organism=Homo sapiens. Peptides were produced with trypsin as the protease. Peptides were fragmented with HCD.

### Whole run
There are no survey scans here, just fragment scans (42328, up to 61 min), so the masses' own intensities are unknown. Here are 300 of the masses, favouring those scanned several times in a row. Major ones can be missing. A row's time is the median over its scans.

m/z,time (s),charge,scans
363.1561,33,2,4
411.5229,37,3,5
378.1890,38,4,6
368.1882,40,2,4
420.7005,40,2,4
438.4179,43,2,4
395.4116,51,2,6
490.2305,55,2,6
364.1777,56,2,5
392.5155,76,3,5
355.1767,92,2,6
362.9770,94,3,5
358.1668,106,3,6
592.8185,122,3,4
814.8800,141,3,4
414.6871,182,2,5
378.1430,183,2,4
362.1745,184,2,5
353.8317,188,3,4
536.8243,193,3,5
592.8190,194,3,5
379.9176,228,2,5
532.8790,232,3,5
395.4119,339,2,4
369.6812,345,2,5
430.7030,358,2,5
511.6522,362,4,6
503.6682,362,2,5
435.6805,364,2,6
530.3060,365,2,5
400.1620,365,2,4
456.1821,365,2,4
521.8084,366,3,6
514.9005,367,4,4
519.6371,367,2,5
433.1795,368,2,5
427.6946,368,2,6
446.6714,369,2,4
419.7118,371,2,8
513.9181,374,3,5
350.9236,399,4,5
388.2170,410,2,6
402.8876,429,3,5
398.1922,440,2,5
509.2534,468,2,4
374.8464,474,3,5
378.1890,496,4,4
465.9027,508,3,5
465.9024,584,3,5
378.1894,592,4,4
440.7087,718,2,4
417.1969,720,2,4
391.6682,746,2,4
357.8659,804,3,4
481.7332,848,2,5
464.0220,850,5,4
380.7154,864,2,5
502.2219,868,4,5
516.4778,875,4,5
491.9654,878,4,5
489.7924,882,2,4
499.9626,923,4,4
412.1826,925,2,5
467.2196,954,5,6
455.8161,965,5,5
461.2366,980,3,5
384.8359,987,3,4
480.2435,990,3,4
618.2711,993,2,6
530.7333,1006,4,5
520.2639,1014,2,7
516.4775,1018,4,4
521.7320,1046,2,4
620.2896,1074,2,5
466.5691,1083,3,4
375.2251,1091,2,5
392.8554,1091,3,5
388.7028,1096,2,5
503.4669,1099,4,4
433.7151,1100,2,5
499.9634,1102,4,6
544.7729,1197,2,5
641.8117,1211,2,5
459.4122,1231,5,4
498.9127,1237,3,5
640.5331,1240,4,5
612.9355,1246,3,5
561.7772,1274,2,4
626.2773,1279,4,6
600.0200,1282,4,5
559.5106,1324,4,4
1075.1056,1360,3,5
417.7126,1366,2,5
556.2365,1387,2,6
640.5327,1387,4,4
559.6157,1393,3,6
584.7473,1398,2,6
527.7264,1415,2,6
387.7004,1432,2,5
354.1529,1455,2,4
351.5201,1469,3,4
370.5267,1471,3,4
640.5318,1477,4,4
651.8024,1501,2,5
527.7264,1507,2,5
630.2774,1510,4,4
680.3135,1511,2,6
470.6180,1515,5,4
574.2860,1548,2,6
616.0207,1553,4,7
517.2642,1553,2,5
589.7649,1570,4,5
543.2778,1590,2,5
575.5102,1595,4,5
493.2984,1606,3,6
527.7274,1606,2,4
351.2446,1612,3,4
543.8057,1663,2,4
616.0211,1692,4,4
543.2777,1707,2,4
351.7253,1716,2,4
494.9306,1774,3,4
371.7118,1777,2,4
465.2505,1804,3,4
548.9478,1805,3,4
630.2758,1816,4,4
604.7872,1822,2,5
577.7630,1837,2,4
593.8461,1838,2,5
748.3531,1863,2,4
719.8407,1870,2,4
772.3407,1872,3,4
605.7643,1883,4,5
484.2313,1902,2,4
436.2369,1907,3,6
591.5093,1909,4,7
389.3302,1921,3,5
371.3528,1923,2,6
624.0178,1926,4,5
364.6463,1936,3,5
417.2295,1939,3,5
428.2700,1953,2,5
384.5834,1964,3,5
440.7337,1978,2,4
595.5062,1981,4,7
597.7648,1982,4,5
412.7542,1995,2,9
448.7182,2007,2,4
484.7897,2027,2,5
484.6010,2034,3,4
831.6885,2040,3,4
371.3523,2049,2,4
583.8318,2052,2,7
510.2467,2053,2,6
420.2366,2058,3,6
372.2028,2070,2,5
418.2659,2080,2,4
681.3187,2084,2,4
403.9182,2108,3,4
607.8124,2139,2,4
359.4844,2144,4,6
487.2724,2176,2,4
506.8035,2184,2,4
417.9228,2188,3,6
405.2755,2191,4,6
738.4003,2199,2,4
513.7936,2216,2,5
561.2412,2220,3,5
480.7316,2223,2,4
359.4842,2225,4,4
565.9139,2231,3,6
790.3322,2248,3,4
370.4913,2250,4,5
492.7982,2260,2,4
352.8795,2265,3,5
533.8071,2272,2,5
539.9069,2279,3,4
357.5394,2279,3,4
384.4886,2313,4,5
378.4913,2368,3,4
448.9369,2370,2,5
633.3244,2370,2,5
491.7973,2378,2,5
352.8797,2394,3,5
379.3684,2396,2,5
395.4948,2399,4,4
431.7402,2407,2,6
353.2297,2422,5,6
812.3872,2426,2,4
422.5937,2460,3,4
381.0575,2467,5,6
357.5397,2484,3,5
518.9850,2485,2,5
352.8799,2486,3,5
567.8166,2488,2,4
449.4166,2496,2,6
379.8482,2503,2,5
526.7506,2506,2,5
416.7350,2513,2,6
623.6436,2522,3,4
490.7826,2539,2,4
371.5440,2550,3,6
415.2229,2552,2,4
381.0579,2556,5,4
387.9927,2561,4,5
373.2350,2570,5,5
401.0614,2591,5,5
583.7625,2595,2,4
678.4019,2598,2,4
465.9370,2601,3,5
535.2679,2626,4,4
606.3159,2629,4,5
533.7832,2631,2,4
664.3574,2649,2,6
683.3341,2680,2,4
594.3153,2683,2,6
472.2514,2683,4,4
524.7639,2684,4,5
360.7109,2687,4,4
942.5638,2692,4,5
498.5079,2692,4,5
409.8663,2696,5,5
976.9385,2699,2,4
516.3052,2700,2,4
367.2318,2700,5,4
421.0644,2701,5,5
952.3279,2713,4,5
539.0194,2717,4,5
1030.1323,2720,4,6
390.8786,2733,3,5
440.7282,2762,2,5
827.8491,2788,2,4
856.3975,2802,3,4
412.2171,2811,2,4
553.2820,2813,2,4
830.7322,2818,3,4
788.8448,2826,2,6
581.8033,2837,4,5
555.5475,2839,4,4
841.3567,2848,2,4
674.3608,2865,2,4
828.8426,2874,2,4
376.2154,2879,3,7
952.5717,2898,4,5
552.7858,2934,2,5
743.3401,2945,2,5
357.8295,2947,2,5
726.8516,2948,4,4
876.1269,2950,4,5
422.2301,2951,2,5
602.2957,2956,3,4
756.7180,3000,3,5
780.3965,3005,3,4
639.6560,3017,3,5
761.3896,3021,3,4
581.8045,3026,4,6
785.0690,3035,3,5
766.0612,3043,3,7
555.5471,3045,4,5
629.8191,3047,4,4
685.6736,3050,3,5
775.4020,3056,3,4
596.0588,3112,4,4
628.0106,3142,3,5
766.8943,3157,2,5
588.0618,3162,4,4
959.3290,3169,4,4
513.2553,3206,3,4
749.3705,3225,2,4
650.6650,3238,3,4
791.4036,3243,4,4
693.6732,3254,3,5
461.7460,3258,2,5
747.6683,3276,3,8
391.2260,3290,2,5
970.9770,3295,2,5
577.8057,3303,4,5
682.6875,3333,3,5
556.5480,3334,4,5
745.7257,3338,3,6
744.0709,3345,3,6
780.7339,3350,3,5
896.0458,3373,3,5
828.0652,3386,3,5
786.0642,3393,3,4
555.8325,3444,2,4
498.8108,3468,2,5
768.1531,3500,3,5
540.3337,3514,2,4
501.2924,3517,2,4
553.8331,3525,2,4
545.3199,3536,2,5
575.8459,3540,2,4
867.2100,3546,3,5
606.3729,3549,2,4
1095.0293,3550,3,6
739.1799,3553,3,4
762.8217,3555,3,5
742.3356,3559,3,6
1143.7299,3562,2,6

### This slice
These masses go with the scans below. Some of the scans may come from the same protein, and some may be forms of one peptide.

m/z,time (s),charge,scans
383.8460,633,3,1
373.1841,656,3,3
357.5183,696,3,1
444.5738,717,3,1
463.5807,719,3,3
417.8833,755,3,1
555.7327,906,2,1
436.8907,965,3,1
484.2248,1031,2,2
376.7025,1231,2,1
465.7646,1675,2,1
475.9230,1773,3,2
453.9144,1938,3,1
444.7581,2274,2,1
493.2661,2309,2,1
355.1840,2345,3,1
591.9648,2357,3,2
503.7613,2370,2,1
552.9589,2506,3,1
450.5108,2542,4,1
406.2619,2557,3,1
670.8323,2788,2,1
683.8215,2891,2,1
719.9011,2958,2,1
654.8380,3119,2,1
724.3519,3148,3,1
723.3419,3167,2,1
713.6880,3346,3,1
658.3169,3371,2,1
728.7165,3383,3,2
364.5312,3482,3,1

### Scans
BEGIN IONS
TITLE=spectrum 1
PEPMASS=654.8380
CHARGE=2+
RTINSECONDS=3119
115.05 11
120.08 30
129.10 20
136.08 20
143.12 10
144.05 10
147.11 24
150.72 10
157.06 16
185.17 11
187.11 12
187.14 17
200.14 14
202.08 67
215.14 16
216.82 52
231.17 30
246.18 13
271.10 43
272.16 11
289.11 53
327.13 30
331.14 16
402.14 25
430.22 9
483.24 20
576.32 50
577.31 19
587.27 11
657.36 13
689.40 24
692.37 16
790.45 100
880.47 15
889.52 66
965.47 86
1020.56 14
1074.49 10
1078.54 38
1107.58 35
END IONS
Explained peaks: 147.11 y1; 246.18 y2; 576.32 y5; 689.40 y6; 790.45 y7; 889.52 y8; 1020.56 y9; 1107.58 y10; 202.08 b2; 289.11 b3; 129.10 y1-18; 271.10 b3-18; 402.14 b4-18; 187.14 int TL-28; 215.14 int TL; 272.16 int TLG; 331.14 int LGC[Carbamidomethyl]
Peptide call: SNSMVTLGC[Carbamidomethyl]LVK
Certainty: high, 99%

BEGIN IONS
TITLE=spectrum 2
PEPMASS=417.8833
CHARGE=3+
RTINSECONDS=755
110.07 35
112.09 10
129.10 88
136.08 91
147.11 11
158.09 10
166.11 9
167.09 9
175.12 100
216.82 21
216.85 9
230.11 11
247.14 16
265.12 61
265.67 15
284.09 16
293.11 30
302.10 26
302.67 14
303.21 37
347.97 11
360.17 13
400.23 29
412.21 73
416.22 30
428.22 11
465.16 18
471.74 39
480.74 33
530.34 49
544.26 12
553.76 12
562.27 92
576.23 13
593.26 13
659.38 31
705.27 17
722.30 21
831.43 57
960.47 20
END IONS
Explained peaks: 175.12 y1; 303.21 y2; 530.34 y4; 265.67 y4^2+; 659.38 y5; 831.43 y6; 416.22 y6^2+; 960.47 y7; 480.74 y7^2+; 562.27 y8^2+; 593.26 b4; 722.30 b5; 158.09 y1-17; 400.23 y3-17; 471.74 y7-18^2+; 553.76 y8-17^2+; 576.23 b4-17; 705.27 b5-17; 412.21 p-17^3+; 265.12 int YE-28; 284.09 int ED[Carbamidomethyl]-18; 293.11 int YE; 302.10 int ED[Carbamidomethyl]; 465.16 int YED[Carbamidomethyl]; 112.09 imm. R-17; 136.08 imm. Y
Peptide call: KYED[Carbamidomethyl]EINKR
Certainty: fairly high, 90%
From: Keratin, type II cytoskeletal 1 (KRT1, P04264) (or a close relative), a common contaminant

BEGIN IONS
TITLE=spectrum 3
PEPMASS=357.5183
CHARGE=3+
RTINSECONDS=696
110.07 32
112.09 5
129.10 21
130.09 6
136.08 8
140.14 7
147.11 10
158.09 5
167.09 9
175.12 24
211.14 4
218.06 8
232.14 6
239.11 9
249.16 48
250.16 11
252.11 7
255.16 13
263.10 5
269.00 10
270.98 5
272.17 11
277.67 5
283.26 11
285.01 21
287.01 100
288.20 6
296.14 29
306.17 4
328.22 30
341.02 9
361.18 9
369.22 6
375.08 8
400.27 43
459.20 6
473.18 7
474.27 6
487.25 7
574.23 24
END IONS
Explained peaks: 147.11 y1; 400.27 y3; 249.16 y4^2+; 296.14 b2; 459.20 b3; 574.23 b4; 129.10 y1-18; 130.09 y1-17; 110.07 imm. H; 112.09 imm. R-17; 136.08 imm. Y
Peptide call: [Carbamidomethyl]-THYDPPRK
Certainty: low, 45%
Also possible: TH[Carbamidomethyl]YDPPRK [very low, 20%]
Too few site-determining ions to place the modification firmly.
From: Heterogeneous nuclear ribonucleoprotein H (HNRNPH1, P31943) (or a close relative), if the peptide is right

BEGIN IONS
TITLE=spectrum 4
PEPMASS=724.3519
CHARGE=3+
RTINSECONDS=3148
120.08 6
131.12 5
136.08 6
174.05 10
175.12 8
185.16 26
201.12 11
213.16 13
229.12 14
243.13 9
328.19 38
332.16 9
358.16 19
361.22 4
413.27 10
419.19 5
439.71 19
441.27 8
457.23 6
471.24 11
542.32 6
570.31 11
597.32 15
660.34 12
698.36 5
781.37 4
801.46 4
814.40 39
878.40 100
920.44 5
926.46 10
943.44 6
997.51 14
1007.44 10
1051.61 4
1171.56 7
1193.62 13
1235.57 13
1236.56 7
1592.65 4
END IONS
Explained peaks: 175.12 y1; 698.36 y6; 926.46 y8; 997.51 y9; 1193.62 y11; 597.32 y11^2+; 920.44 y17^2+; 332.16 b2; 419.19 b3
Peptide call: LW[Dioxidation]SLDSDEPVADIEGHTVR
Certainty: low, 40%
From: U4/U6 small nuclear ribonucleoprotein Prp4 (PRPF4, O43172), if the peptide is right

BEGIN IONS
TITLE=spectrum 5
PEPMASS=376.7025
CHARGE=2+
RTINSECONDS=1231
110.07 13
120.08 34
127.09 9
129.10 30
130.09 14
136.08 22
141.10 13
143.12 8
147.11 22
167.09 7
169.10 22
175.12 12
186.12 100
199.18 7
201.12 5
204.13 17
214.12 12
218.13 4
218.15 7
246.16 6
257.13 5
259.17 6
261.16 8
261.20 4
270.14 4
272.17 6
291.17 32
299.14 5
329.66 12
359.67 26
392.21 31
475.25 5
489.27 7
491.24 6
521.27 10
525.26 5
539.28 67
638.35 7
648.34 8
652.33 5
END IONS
Explained peaks: 147.11 y1; 204.13 y2; 291.17 y3; 392.21 y4; 539.28 y5; 270.14 y5^2+; 638.35 y6; 214.12 b2; 129.10 y1-18; 130.09 y1-17; 521.27 y5-18; 186.12 a2; 120.08 imm. F
Peptide call: NVFTSGK
Certainty: high, 99%
From: E3 ubiquitin-protein ligase TRIM4 (TRIM4, Q9C037)

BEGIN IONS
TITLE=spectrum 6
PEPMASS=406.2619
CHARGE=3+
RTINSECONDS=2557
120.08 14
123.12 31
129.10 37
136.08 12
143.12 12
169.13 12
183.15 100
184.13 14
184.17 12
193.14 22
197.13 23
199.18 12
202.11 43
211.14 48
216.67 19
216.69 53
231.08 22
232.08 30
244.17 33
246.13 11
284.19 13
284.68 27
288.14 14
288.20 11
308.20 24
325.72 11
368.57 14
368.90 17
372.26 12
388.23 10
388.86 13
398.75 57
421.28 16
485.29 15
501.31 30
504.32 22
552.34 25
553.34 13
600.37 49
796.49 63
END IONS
Explained peaks: 244.17 y2; 372.26 y3; 501.31 y4; 600.37 y5; 796.49 y7; 398.75 y7^2+; 552.34 y10^2+; 368.57 y10^3+; 211.14 b2; 308.20 b3; 421.28 b4; 129.10 y1-18; 183.15 a2; 169.13 int PV-28; 197.13 int PV; 504.32 int PPLPV; 553.34 int PVVEK; 368.90 y10^3+ M+1
Peptide call: LPPLPVVEKPK
Certainty: high, 99%
From: Double-stranded RNA-binding protein Staufen homolog 2 (STAU2, Q9NUL3)

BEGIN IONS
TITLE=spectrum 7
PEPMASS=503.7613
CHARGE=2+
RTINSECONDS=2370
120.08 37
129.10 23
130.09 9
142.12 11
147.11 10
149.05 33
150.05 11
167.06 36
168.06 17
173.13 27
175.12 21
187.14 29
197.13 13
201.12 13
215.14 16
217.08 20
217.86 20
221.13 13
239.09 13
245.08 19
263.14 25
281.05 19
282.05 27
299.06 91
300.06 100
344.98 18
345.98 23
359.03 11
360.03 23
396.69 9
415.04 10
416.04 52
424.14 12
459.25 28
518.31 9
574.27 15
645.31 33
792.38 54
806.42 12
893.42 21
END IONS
Explained peaks: 175.12 y1; 459.25 y3; 574.27 y4; 645.31 y5; 792.38 y6; 396.69 y6^2+; 893.42 y7; 215.14 b2; 197.13 b2-18; 187.14 a2; 120.08 imm. F
Peptide call: ITFADFHR
Certainty: high, 99%
From: Lysophosphatidylcholine acyltransferase 1 (LPCAT1, Q8NF37)

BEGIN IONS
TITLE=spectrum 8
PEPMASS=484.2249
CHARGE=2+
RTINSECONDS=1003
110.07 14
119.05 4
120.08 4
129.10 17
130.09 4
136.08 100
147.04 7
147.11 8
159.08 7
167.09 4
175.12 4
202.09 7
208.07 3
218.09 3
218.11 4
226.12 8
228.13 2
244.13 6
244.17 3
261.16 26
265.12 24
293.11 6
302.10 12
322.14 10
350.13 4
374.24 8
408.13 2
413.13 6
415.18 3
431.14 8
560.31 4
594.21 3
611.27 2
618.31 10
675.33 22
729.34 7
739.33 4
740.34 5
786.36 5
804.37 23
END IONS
Explained peaks: 147.11 y1; 261.16 y2; 374.24 y3; 560.31 y4; 675.33 y5; 804.37 y6; 293.11 b2; 408.13 b3; 594.21 b4; 129.10 y1-18; 130.09 y1-17; 244.13 y2-17; 786.36 y6-18; 265.12 a2; 228.13 int IN; 302.10 int DE[Carbamidomethyl]; 413.13 int EDE[Carbamidomethyl]-18; 415.18 int DE[Carbamidomethyl]I; 431.14 int EDE[Carbamidomethyl]; 136.08 imm. Y
Peptide call: YEDE[Carbamidomethyl]INK
Certainty: fairly high, 85%
From: Keratin, type II cytoskeletal 1 (KRT1, P04264) (or a close relative), a common contaminant

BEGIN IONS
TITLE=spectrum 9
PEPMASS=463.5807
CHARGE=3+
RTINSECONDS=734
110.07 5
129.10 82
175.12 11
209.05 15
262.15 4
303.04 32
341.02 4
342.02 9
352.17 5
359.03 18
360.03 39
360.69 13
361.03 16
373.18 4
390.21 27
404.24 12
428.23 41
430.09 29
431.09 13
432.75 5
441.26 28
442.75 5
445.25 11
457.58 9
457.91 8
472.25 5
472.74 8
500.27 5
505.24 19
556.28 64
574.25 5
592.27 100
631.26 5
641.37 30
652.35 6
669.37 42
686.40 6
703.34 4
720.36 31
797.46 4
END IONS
Explained peaks: 175.12 y1; 262.15 y2; 390.21 y3; 505.24 y4; 592.27 y5; 720.36 y6; 360.69 y6^2+; 428.23 b3; 556.28 b4; 669.37 b5; 797.46 b6; 442.75 b7^2+; 500.27 b8^2+; 373.18 y3-17; 703.34 y6-17; 352.17 y6-17^2+; 472.25 y8-18^2+; 472.74 y8-17^2+; 652.35 b5-17; 641.37 a5; 457.58 p-18^3+; 457.91 p-17^3+
Peptide call: [Carbamidomethyl]-RVDQLKSDQSR
Certainty: low, 50%
Also possible: RVD[Carbamidomethyl]QLKSDQSR [very low, 20%]
Too few site-determining ions to place the modification firmly.
From: Keratin, type II cytoskeletal 1 (KRT1, P04264) (or a close relative), a common contaminant, if the peptide is right

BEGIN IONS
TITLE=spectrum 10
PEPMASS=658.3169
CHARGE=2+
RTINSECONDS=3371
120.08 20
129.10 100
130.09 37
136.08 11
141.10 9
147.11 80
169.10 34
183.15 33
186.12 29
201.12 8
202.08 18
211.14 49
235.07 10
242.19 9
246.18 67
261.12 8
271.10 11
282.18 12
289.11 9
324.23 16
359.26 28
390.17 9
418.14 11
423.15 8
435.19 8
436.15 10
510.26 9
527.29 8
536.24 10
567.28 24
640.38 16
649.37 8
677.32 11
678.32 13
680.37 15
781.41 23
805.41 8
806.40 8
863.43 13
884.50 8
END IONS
Compared with scan 1, the neutral mass is about 6.96 Da heavier. Shared peaks include scan 1's b2, b3, y1 and y2.
Explained peaks: 147.11 y1; 246.18 y2; 359.26 y3; 510.26 y4; 567.28 y5; 680.37 y6; 781.41 y7; 202.08 b2; 289.11 b3; 436.15 b4; 129.10 y1-18; 130.09 y1-17; 271.10 b3-18; 418.14 b4-18; 261.12 a3; 201.12 int VT; 235.07 int SM[Oxidation]; 423.15 int TLGC[Trioxidation]; 435.19 int SM[Oxidation]VT
Peptide call: SNSM[Oxidation]VTLGC[Trioxidation]LVK
Certainty: fairly high, 90%

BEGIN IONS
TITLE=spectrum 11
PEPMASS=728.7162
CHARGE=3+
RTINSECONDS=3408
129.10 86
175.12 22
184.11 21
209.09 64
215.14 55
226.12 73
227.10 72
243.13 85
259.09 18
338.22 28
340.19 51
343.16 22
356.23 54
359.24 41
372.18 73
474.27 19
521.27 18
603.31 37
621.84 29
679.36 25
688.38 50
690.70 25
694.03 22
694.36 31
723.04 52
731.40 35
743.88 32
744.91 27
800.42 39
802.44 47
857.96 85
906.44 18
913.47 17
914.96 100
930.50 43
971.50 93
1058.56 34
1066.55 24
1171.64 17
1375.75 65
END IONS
Explained peaks: 175.12 y1; 359.24 y3; 474.27 y4; 603.31 y5; 731.40 y6; 802.44 y7; 930.50 y8; 1058.56 y9; 1171.64 y10; 621.84 y11^2+; 679.36 y12^2+; 743.88 y13^2+; 800.42 y14^2+; 914.96 y16^2+; 971.50 y17^2+; 690.70 y18^3+; 356.23 b3; 913.47 y8-17; 521.27 y9-17^2+; 906.44 y16-17^2+; 226.12 b2-17; 338.22 b3-18; 723.04 p-17^3+; 215.14 int LE-28; 243.13 int LE; 343.16 int LND
Peptide call: NKLNDLEDALQQAKEDLAR
Certainty: high, 99%
From: Keratin, type II cytoskeletal 1 (KRT1, P04264) (or a close relative), a common contaminant

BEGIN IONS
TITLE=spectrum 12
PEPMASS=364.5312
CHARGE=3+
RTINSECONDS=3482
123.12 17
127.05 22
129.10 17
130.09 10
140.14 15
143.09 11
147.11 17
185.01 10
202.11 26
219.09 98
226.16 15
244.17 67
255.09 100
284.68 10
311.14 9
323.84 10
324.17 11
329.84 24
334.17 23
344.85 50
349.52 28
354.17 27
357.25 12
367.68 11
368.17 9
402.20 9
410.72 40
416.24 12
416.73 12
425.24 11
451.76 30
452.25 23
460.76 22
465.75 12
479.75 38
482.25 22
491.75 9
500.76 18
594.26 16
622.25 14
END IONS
Explained peaks: 147.11 y1; 357.25 y3; 219.09 b4^2+; 622.25 b6; 368.17 b7^2+; 129.10 y1-18; 130.09 y1-17; 425.24 y8-18^2+
Peptide call: SHPDNAIPIK
Certainty: low, 40%
Also possible: DVFEFPLPK [very low, 20%]
Different peptides fit this precursor.
From: CTD nuclear envelope phosphatase 1 (CTDNEP1, O95476), if the peptide is right

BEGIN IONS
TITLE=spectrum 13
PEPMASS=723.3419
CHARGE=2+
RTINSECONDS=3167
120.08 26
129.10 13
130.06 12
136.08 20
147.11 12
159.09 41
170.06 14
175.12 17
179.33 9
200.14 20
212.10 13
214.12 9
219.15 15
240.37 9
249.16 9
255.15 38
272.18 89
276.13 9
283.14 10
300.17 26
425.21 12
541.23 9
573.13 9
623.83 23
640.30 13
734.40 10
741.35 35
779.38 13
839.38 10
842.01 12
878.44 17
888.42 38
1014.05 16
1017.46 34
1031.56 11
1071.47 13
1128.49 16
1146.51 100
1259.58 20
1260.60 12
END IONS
Explained peaks: 175.12 y1; 425.21 y3; 640.30 y5; 741.35 y6; 888.42 y7; 1017.46 y8; 1146.51 y9; 1259.58 y10; 300.17 b2; 1128.49 y9-18; 272.18 a2; 120.08 imm. F; 136.08 imm. Y; 159.09 imm. W
Peptide call: WLEEFTSQYSR
Certainty: high, 99%
From: Ubiquitin carboxyl-terminal hydrolase 30 (USP30, Q70CQ3)

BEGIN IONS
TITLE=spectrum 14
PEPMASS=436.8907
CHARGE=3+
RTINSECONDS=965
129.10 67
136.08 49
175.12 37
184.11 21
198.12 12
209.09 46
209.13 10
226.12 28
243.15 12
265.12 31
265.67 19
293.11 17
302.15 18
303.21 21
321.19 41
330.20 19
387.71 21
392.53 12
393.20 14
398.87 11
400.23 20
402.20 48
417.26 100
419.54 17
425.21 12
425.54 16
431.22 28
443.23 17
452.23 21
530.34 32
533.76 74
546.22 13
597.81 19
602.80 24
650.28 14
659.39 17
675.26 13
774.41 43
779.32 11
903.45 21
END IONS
Against scan 2, this peptide measures about 57.02 Da heavier. The peaks in common include scan 2's y1, y2, y4, y4^2+ and y5. Shifted by that mass: scan 2's b4 to 650.28 (b5 here), b5 to 779.32 (b6 here).
Explained peaks: 175.12 y1; 303.21 y2; 417.26 y3; 209.13 y3^2+; 530.34 y4; 265.67 y4^2+; 659.39 y5; 330.20 y5^2+; 774.41 y6; 387.71 y6^2+; 903.45 y7; 452.23 y7^2+; 533.76 y8^2+; 597.81 y9^2+; 398.87 y9^3+; 243.15 b2; 650.28 b5; 779.32 b6; 400.23 y3-17; 321.19 y5-18^2+; 443.23 y7-18^2+; 226.12 b2-17; 431.22 p-17^3+; 265.12 int YE-28; 293.11 int YE; 136.08 imm. Y
Peptide call: NKYEDEINKR
Certainty: high, 99%
From: Keratin, type II cytoskeletal 1 (KRT1, P04264) (or a close relative), a common contaminant

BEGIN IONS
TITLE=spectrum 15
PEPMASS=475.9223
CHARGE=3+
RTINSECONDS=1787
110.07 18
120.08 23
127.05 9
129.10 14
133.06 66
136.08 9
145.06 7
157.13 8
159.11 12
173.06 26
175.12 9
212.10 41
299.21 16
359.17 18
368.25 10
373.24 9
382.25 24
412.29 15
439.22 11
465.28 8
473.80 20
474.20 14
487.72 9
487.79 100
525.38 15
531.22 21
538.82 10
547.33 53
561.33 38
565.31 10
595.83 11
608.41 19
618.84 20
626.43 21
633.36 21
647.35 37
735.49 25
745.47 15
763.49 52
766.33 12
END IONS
Explained peaks: none
Peptide call: not identified

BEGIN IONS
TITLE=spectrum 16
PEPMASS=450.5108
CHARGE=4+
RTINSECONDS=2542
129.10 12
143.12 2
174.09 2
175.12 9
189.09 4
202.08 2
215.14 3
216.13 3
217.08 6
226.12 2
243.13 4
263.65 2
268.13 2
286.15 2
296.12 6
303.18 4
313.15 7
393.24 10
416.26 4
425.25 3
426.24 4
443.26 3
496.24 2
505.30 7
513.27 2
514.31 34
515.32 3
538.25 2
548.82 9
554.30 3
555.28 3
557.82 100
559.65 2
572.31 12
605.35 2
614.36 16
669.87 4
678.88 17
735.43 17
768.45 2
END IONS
Explained peaks: 175.12 y1; 303.18 y2; 416.26 y3; 393.24 y6^2+; 514.31 y8^2+; 557.82 y9^2+; 614.36 y10^2+; 678.88 y11^2+; 735.43 y12^2+; 202.08 b2; 443.26 b4; 572.31 b5; 286.15 y2-17; 768.45 y6-17; 505.30 y8-18^2+; 548.82 y9-18^2+; 605.35 y10-18^2+; 669.87 y11-18^2+; 313.15 b3-17; 425.25 b4-18; 426.24 b4-17; 554.30 b5-18; 555.28 b5-17; 174.09 a2; 189.09 int SE-28; 215.14 int IE-28; 216.13 int SK; 217.08 int SE; 243.13 int IE
Peptide call: NSKIEISELNRVIQR
Certainty: high, 99%
From: Keratin, type II cytoskeletal 1 (KRT1, P04264) (or a close relative), a common contaminant

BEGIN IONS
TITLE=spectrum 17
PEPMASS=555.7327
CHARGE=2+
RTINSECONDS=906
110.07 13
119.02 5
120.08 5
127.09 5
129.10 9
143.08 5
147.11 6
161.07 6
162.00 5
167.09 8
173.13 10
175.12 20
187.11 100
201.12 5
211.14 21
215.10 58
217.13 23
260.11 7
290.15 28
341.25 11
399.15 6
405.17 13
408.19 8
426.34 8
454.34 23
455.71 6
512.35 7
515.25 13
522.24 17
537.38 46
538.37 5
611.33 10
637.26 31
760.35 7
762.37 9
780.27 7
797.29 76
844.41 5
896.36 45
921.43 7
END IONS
Explained peaks: 147.11 y1; 408.19 y3; 522.24 y4; 637.26 y5; 797.29 y6; 399.15 y6^2+; 896.36 y7; 215.10 b2; 129.10 y1-18; 780.27 y6-17; 187.11 a2; 260.11 int VC[Carbamidomethyl]
Peptide call: DVVC[Carbamidomethyl]DNC[Carbamidomethyl]TK
Certainty: high, 99%
From: Ubiquitin carboxyl-terminal hydrolase 30 (USP30, Q70CQ3)

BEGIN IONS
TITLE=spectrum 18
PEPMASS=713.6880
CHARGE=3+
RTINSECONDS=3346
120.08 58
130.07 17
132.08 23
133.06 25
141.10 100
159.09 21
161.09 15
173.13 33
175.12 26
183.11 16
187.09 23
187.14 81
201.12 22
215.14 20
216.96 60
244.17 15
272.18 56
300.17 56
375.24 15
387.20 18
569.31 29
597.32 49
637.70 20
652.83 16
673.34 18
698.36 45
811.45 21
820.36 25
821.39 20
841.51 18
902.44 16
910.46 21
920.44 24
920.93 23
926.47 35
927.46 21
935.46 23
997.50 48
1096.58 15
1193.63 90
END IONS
Explained peaks: 175.12 y1; 375.24 y3; 569.31 y5; 698.36 y6; 811.45 y7; 926.47 y8; 997.50 y9; 1096.58 y10; 1193.63 y11; 597.32 y11^2+; 920.44 y17^2+; 300.17 b2; 387.20 b3; 652.83 y12-18^2+; 272.18 a2; 173.13 int SL-28; 183.11 int SL-18; 201.12 int SL; 159.09 imm. W
Peptide call: LWSLDSDEPVADIEGHTVR
Certainty: high, 99%
From: U4/U6 small nuclear ribonucleoprotein Prp4 (PRPF4, O43172)

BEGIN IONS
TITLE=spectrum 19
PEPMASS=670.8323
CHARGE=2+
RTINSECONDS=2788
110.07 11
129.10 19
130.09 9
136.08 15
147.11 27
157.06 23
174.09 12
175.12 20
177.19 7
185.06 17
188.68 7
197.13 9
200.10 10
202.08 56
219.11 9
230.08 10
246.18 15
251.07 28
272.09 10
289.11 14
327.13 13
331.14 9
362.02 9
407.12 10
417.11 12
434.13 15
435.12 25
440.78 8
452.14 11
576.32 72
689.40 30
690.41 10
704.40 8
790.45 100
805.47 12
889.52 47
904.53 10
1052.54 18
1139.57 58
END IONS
Against scan 1, this peptide measures about 31.99 Da heavier. Recurring here: scan 1's b2, b3, y1, y2, y5, y6, y7 and y8. Shifted by that mass: that scan's y9 to 1052.54, y10 to 1139.57.
Explained peaks: 147.11 y1; 246.18 y2; 576.32 y5; 689.40 y6; 790.45 y7; 889.52 y8; 1052.54 y9; 1139.57 y10; 202.08 b2; 289.11 b3; 452.14 b4; 129.10 y1-18; 130.09 y1-17; 185.06 b2-17; 272.09 b3-17; 434.13 b4-18; 435.12 b4-17; 174.09 a2; 251.07 int SM[Dioxidation]; 331.14 int LGC[Carbamidomethyl]
Peptide call: SNSM[Dioxidation]VTLGC[Carbamidomethyl]LVK
Certainty: fairly high, 90%

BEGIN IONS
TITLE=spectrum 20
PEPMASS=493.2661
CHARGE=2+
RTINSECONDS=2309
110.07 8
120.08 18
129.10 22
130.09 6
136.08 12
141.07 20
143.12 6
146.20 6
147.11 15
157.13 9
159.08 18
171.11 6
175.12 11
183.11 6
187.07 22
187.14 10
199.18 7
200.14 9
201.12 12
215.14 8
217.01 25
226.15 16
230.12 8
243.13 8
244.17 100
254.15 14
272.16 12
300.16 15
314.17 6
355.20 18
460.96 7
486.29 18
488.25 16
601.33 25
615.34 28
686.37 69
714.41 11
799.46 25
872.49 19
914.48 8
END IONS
Explained peaks: 147.11 y1; 244.17 y2; 615.34 y5; 686.37 y6; 799.46 y7; 914.48 y8; 187.07 b2; 300.16 b3; 129.10 y1-18; 130.09 y1-17; 226.15 y2-18; 159.08 a2; 272.16 a3; 110.07 imm. H
Peptide call: ADLAPHHPK
Certainty: high, 99%
From: Receptor-type tyrosine-protein phosphatase S (PTPRS, Q13332)

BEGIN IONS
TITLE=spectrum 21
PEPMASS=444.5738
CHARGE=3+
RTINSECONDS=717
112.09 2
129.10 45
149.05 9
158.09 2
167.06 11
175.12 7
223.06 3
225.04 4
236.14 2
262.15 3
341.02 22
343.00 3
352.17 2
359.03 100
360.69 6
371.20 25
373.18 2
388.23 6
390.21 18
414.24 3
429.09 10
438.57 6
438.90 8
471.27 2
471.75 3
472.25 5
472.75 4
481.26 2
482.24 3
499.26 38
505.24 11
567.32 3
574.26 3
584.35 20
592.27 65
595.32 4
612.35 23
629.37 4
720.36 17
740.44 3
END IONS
Explained peaks: 175.12 y1; 262.15 y2; 390.21 y3; 505.24 y4; 592.27 y5; 720.36 y6; 360.69 y6^2+; 481.26 y8^2+; 371.20 b3; 499.26 b4; 612.35 b5; 740.44 b6; 414.24 b7^2+; 471.75 b8^2+; 158.09 y1-17; 373.18 y3-17; 574.26 y5-18; 352.17 y6-17^2+; 472.25 y8-18^2+; 472.75 y8-17^2+; 482.24 b4-17; 595.32 b5-17; 471.27 a4; 584.35 a5; 438.57 p-18^3+; 438.90 p-17^3+; 112.09 imm. R-17
Peptide call: RVDQLKSDQSR
Certainty: high, 99%
From: Keratin, type II cytoskeletal 1 (KRT1, P04264) (or a close relative), a common contaminant

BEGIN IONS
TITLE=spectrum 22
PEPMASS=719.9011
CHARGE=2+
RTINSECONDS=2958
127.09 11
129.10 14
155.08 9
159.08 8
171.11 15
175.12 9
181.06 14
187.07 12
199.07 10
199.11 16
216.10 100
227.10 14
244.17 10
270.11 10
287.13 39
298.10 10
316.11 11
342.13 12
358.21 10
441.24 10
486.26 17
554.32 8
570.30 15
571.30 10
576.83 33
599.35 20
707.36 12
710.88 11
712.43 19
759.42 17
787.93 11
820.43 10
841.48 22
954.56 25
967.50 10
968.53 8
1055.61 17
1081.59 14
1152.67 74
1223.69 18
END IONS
Explained peaks: 244.17 y2; 358.21 y3; 486.26 y4; 599.35 y5; 712.43 y6; 841.48 y7; 954.56 y8; 1055.61 y9; 1152.67 y10; 576.83 y10^2+; 1223.69 y11; 216.10 b2; 287.13 b3; 1081.59 b10; 129.10 y1-18; 199.07 b2-17; 270.11 b3-17; 710.88 p-18^2+; 171.11 int PT-28; 199.11 int PT; 441.24 int PTLE; 554.32 int PTLEL
Peptide call: SQAPTLELLQNPK
Certainty: high, 99%
From: E3 ubiquitin-protein ligase TRIM4 (TRIM4, Q9C037)

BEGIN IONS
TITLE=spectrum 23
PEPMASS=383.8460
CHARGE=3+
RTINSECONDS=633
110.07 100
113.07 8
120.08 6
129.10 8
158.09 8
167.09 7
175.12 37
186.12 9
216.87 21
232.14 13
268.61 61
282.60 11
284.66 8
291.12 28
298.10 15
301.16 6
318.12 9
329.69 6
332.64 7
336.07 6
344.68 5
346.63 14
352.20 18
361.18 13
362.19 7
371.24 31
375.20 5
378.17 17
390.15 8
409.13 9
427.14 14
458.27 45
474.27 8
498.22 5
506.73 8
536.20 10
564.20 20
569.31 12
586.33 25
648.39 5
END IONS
Explained peaks: 175.12 y1; 371.24 y3; 186.12 y3^2+; 458.27 y4; 586.33 y5; 362.19 y6^2+; 506.73 y8^2+; 298.10 b2; 427.14 b3; 564.20 b4; 282.60 b4^2+; 346.63 b5^2+; 390.15 b6^2+; 158.09 y1-17; 569.31 y5-17; 284.66 y5-18^2+; 498.22 y8-17^2+; 409.13 b3-18; 536.20 a4; 378.17 p-17^3+; 110.07 imm. H
Peptide call: HC[Carbamidomethyl]EHQSPVR
Certainty: high, 99%
From: Ubiquitin carboxyl-terminal hydrolase 30 (USP30, Q70CQ3)

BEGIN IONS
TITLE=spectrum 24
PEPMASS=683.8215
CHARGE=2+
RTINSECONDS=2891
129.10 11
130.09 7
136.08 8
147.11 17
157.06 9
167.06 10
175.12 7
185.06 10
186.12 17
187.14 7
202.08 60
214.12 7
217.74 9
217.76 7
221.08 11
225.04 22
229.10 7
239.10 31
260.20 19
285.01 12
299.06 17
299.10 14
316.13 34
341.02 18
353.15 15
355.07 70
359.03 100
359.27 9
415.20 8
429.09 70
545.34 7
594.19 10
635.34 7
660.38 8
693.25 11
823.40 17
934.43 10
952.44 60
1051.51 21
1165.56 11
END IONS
Explained peaks: 147.11 y1; 260.20 y2; 359.27 y3; 545.34 y4; 660.38 y5; 823.40 y6; 952.44 y7; 1051.51 y8; 1165.56 y9; 202.08 b2; 316.13 b3; 415.20 b4; 129.10 y1-18; 130.09 y1-17; 934.43 y7-18; 185.06 b2-17; 299.10 b3-17; 594.19 int EM[Dioxidation]DW
Peptide call: SNNVEM[Dioxidation]DWVLK
Certainty: fairly high, 90%
From: Heterogeneous nuclear ribonucleoprotein H (HNRNPH1, P31943)

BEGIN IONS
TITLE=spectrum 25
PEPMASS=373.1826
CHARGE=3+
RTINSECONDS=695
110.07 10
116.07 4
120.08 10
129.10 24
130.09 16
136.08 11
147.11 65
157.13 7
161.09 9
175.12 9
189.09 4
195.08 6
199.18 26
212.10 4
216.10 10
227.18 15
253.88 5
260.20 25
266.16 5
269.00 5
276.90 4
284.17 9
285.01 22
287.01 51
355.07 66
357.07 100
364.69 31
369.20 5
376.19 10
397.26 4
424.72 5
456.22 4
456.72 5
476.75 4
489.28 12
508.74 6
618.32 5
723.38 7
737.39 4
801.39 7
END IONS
Explained peaks: 147.11 y1; 284.17 y2; 397.26 y3; 801.39 y6; 508.74 y8^2+; 189.09 b2; 129.10 y1-18; 130.09 y1-17; 266.16 y2-18; 737.39 y6-64; 456.22 y7-18^2+; 456.72 y7-17^2+; 476.75 y8-64^2+; 161.09 a2; 110.07 imm. H
Peptide call: TSQM[Oxidation]QELHK
Certainty: high, 99%
From: U4/U6 small nuclear ribonucleoprotein Prp4 (PRPF4, O43172)

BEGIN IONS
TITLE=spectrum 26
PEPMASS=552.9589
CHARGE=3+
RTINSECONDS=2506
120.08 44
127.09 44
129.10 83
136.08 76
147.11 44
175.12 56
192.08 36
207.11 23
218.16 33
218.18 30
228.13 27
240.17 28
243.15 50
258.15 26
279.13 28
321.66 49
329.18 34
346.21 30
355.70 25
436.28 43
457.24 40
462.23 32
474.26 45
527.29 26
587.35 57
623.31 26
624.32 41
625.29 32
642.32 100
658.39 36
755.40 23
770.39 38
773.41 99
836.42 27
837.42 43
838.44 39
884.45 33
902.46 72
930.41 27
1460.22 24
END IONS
Explained peaks: 147.11 y1; 346.21 y3; 474.26 y4; 587.35 y5; 658.39 y6; 773.41 y7; 902.46 y8; 243.15 b2; 642.32 b5; 321.66 b5^2+; 755.40 b6; 884.45 b7; 129.10 y1-18; 329.18 y3-17; 457.24 y4-17; 624.32 b5-18; 625.29 b5-17; 228.13 int LN
Peptide call: NKLND[Carbamidomethyl]LEDALQQAK
Certainty: very low, 35%
Also possible: NK[Carbamidomethyl]LNDLEDALQQAK [very low, 15%]; [Carbamidomethyl]-NKLNDLEDALQQAK [very low, 15%]
Too few site-determining ions to place the modification firmly.
From: Keratin, type II cytoskeletal 1 (KRT1, P04264) (or a close relative), a common contaminant, if the peptide is right

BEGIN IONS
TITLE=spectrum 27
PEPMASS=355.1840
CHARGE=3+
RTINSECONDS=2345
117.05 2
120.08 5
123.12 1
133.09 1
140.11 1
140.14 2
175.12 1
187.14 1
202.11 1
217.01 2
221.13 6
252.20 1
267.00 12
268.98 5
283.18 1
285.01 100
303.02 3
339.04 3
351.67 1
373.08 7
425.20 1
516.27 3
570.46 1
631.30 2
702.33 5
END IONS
Explained peaks: 175.12 y1; 516.27 y3; 631.30 y4; 702.33 y5; 351.67 y5^2+; 425.20 y6^2+; 187.14 a2; 120.08 imm. F
Peptide call: ITFADFH[Carbamidomethyl]R
Certainty: low, 40%
From: Lysophosphatidylcholine acyltransferase 1 (LPCAT1, Q8NF37), if the peptide is right

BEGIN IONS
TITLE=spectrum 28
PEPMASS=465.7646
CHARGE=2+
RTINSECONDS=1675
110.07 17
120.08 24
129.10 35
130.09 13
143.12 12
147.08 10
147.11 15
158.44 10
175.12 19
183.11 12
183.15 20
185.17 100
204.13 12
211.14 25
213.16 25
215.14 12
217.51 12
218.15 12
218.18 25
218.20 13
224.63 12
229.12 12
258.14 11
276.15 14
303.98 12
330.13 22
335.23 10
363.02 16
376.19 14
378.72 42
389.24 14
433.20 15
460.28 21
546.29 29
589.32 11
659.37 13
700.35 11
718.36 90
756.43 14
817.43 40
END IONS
Explained peaks: 147.11 y1; 276.15 y2; 389.24 y3; 460.28 y4; 589.32 y5; 718.36 y6; 817.43 y7; 213.16 b2; 129.10 y1-18; 130.09 y1-17; 258.14 y2-18; 700.35 y6-18; 185.17 a2; 229.12 int VE; 330.13 int EEA
Peptide call: LVEEALEK
Certainty: high, 99%
From: Interferon-induced protein with tetratricopeptide repeats 2 (IFIT2, P09913)

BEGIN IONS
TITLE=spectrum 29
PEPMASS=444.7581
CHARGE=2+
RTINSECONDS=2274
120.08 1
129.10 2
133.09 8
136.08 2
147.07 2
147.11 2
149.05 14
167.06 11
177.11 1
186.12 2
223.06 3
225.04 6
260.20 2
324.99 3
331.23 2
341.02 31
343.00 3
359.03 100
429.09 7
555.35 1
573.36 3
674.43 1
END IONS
Explained peaks: 147.11 y1; 260.20 y2; 331.23 y3; 573.36 y5; 129.10 y1-18; 555.35 y5-18
Peptide call: ESVELALK
Certainty: fairly high, 90%
From: 17S U2 SnRNP complex component HTATSF1 (HTATSF1, O43719)

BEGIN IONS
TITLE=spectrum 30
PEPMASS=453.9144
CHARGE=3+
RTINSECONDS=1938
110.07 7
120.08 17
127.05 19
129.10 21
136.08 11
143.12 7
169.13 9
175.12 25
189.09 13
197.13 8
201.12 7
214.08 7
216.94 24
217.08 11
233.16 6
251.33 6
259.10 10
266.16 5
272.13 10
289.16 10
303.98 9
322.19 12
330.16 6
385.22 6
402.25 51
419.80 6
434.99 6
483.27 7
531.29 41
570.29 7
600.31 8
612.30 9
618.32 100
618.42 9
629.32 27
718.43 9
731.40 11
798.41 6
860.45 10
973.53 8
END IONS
Explained peaks: 175.12 y1; 289.16 y2; 402.25 y3; 531.29 y4; 618.32 y5; 731.40 y6; 860.45 y7; 973.53 y8; 259.10 b2; 629.32 b5; 272.13 y2-17; 385.22 y3-17; 600.31 y5-18; 612.30 b5-17; 189.09 int SE-28; 201.12 int IS; 217.08 int SE
Peptide call: [Carbamidomethyl]-NSKIEISELNR
Certainty: medium, 70%
From: Keratin, type II cytoskeletal 1 (KRT1, P04264) (or a close relative), a common contaminant, if the peptide is right

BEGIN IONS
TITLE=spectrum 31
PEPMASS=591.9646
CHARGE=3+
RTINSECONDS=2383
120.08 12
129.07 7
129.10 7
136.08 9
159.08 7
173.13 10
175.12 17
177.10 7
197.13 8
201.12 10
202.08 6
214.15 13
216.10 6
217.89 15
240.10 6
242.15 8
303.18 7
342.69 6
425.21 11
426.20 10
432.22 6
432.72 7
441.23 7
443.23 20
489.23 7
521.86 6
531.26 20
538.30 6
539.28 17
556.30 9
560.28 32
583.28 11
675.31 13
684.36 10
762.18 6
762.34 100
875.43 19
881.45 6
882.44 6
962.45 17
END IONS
Explained peaks: 175.12 y1; 303.18 y2; 560.28 y4; 675.31 y5; 762.34 y6; 875.43 y7; 962.45 y8; 242.15 b2; 443.23 b4; 556.30 b5; 684.36 b6; 425.21 b4-18; 426.20 b4-17; 538.30 b5-18; 539.28 b5-17; 881.45 b8-18; 882.44 b8-17; 214.15 a2; 173.13 int IS-28; 201.12 int IS; 202.08 int SN; 216.10 int QS
Peptide call: QISNLQQSISDAE[Carbamidomethyl]QR
Certainty: medium, 70%
From: Keratin, type II cytoskeletal 1 (KRT1, P04264) (or a close relative), a common contaminant, if the peptide is right

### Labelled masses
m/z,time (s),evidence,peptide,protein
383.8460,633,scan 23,HC[Carbamidomethyl]EHQSPVR,USP30
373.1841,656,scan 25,TSQM[Oxidation]QELHK,PRPF4
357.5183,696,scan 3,[Carbamidomethyl]-THYDPPRK (only a guess),"HNRNPH1 (or a close relative), if the peptide is right"
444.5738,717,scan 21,RVDQLKSDQSR,"KRT1 (or a close relative), a contaminant"
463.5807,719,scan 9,[Carbamidomethyl]-RVDQLKSDQSR (uncertain),"KRT1 (or a close relative), a contaminant, if the peptide is right"
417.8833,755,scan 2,KYED[Carbamidomethyl]EINKR,"KRT1 (or a close relative), a contaminant"
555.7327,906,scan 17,DVVC[Carbamidomethyl]DNC[Carbamidomethyl]TK,USP30
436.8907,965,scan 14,NKYEDEINKR,"KRT1 (or a close relative), a contaminant"
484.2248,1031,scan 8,YEDE[Carbamidomethyl]INK,"KRT1 (or a close relative), a contaminant"
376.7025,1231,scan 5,NVFTSGK,TRIM4
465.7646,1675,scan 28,LVEEALEK,IFIT2
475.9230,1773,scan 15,unassigned,-
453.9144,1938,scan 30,[Carbamidomethyl]-NSKIEISELNR (uncertain),"KRT1 (or a close relative), a contaminant, if the peptide is right"
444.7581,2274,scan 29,ESVELALK,HTATSF1
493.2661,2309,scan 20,ADLAPHHPK,PTPRS
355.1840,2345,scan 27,ITFADFH[Carbamidomethyl]R (only a guess),"LPCAT1, if the peptide is right"
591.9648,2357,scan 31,QISNLQQSISDAE[Carbamidomethyl]QR (uncertain),"KRT1 (or a close relative), a contaminant, if the peptide is right"
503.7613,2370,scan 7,ITFADFHR,LPCAT1
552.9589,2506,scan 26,NKLND[Carbamidomethyl]LEDALQQAK (only a guess),"KRT1 (or a close relative), a contaminant, if the peptide is right"
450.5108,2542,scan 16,NSKIEISELNRVIQR,"KRT1 (or a close relative), a contaminant"
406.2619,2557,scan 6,LPPLPVVEKPK,STAU2
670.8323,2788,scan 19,SNSM[Dioxidation]VTLGC[Carbamidomethyl]LVK,-
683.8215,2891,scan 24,SNNVEM[Dioxidation]DWVLK,HNRNPH1
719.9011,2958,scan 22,SQAPTLELLQNPK,TRIM4
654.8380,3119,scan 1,SNSMVTLGC[Carbamidomethyl]LVK,-
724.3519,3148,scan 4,LW[Dioxidation]SLDSDEPVADIEGHTVR (only a guess),"PRPF4, if the peptide is right"
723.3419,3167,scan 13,WLEEFTSQYSR,USP30
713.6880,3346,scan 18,LWSLDSDEPVADIEGHTVR,PRPF4
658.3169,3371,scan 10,SNSM[Oxidation]VTLGC[Trioxidation]LVK,-
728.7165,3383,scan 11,NKLNDLEDALQQAKEDLAR,"KRT1 (or a close relative), a contaminant"
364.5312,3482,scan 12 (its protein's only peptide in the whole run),SHPDNAIPIK (only a guess),"CTDNEP1, if the peptide is right (rests on one peptide)"

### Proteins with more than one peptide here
- Scans 2, 8, 11, 14, 16 and 21: 6 peptides of Keratin, type II cytoskeletal 1 (KRT1, P04264), a common contaminant. These scans cover residues 241-251, 268-277, 393-407 and 442-460 of its 644 residues. 3 of the peptides could also come from a close relative. Scans 9, 26, 30 and 31 may belong here too.
- Scans 5 and 22: 2 peptides of E3 ubiquitin-protein ligase TRIM4 (TRIM4, Q9C037). These scans cover residues 257-269 and 373-379 of its 500 residues.
- Scans 13, 17 and 23: 3 peptides of Ubiquitin carboxyl-terminal hydrolase 30 (USP30, Q70CQ3). These scans cover residues 95-105, 236-244 and 281-289 of its 517 residues.
- Scans 18 and 25: 2 peptides of U4/U6 small nuclear ribonucleoprotein Prp4 (PRPF4, O43172). These scans cover residues 208-216 and 307-325 of its 522 residues. Scan 4 may belong here too.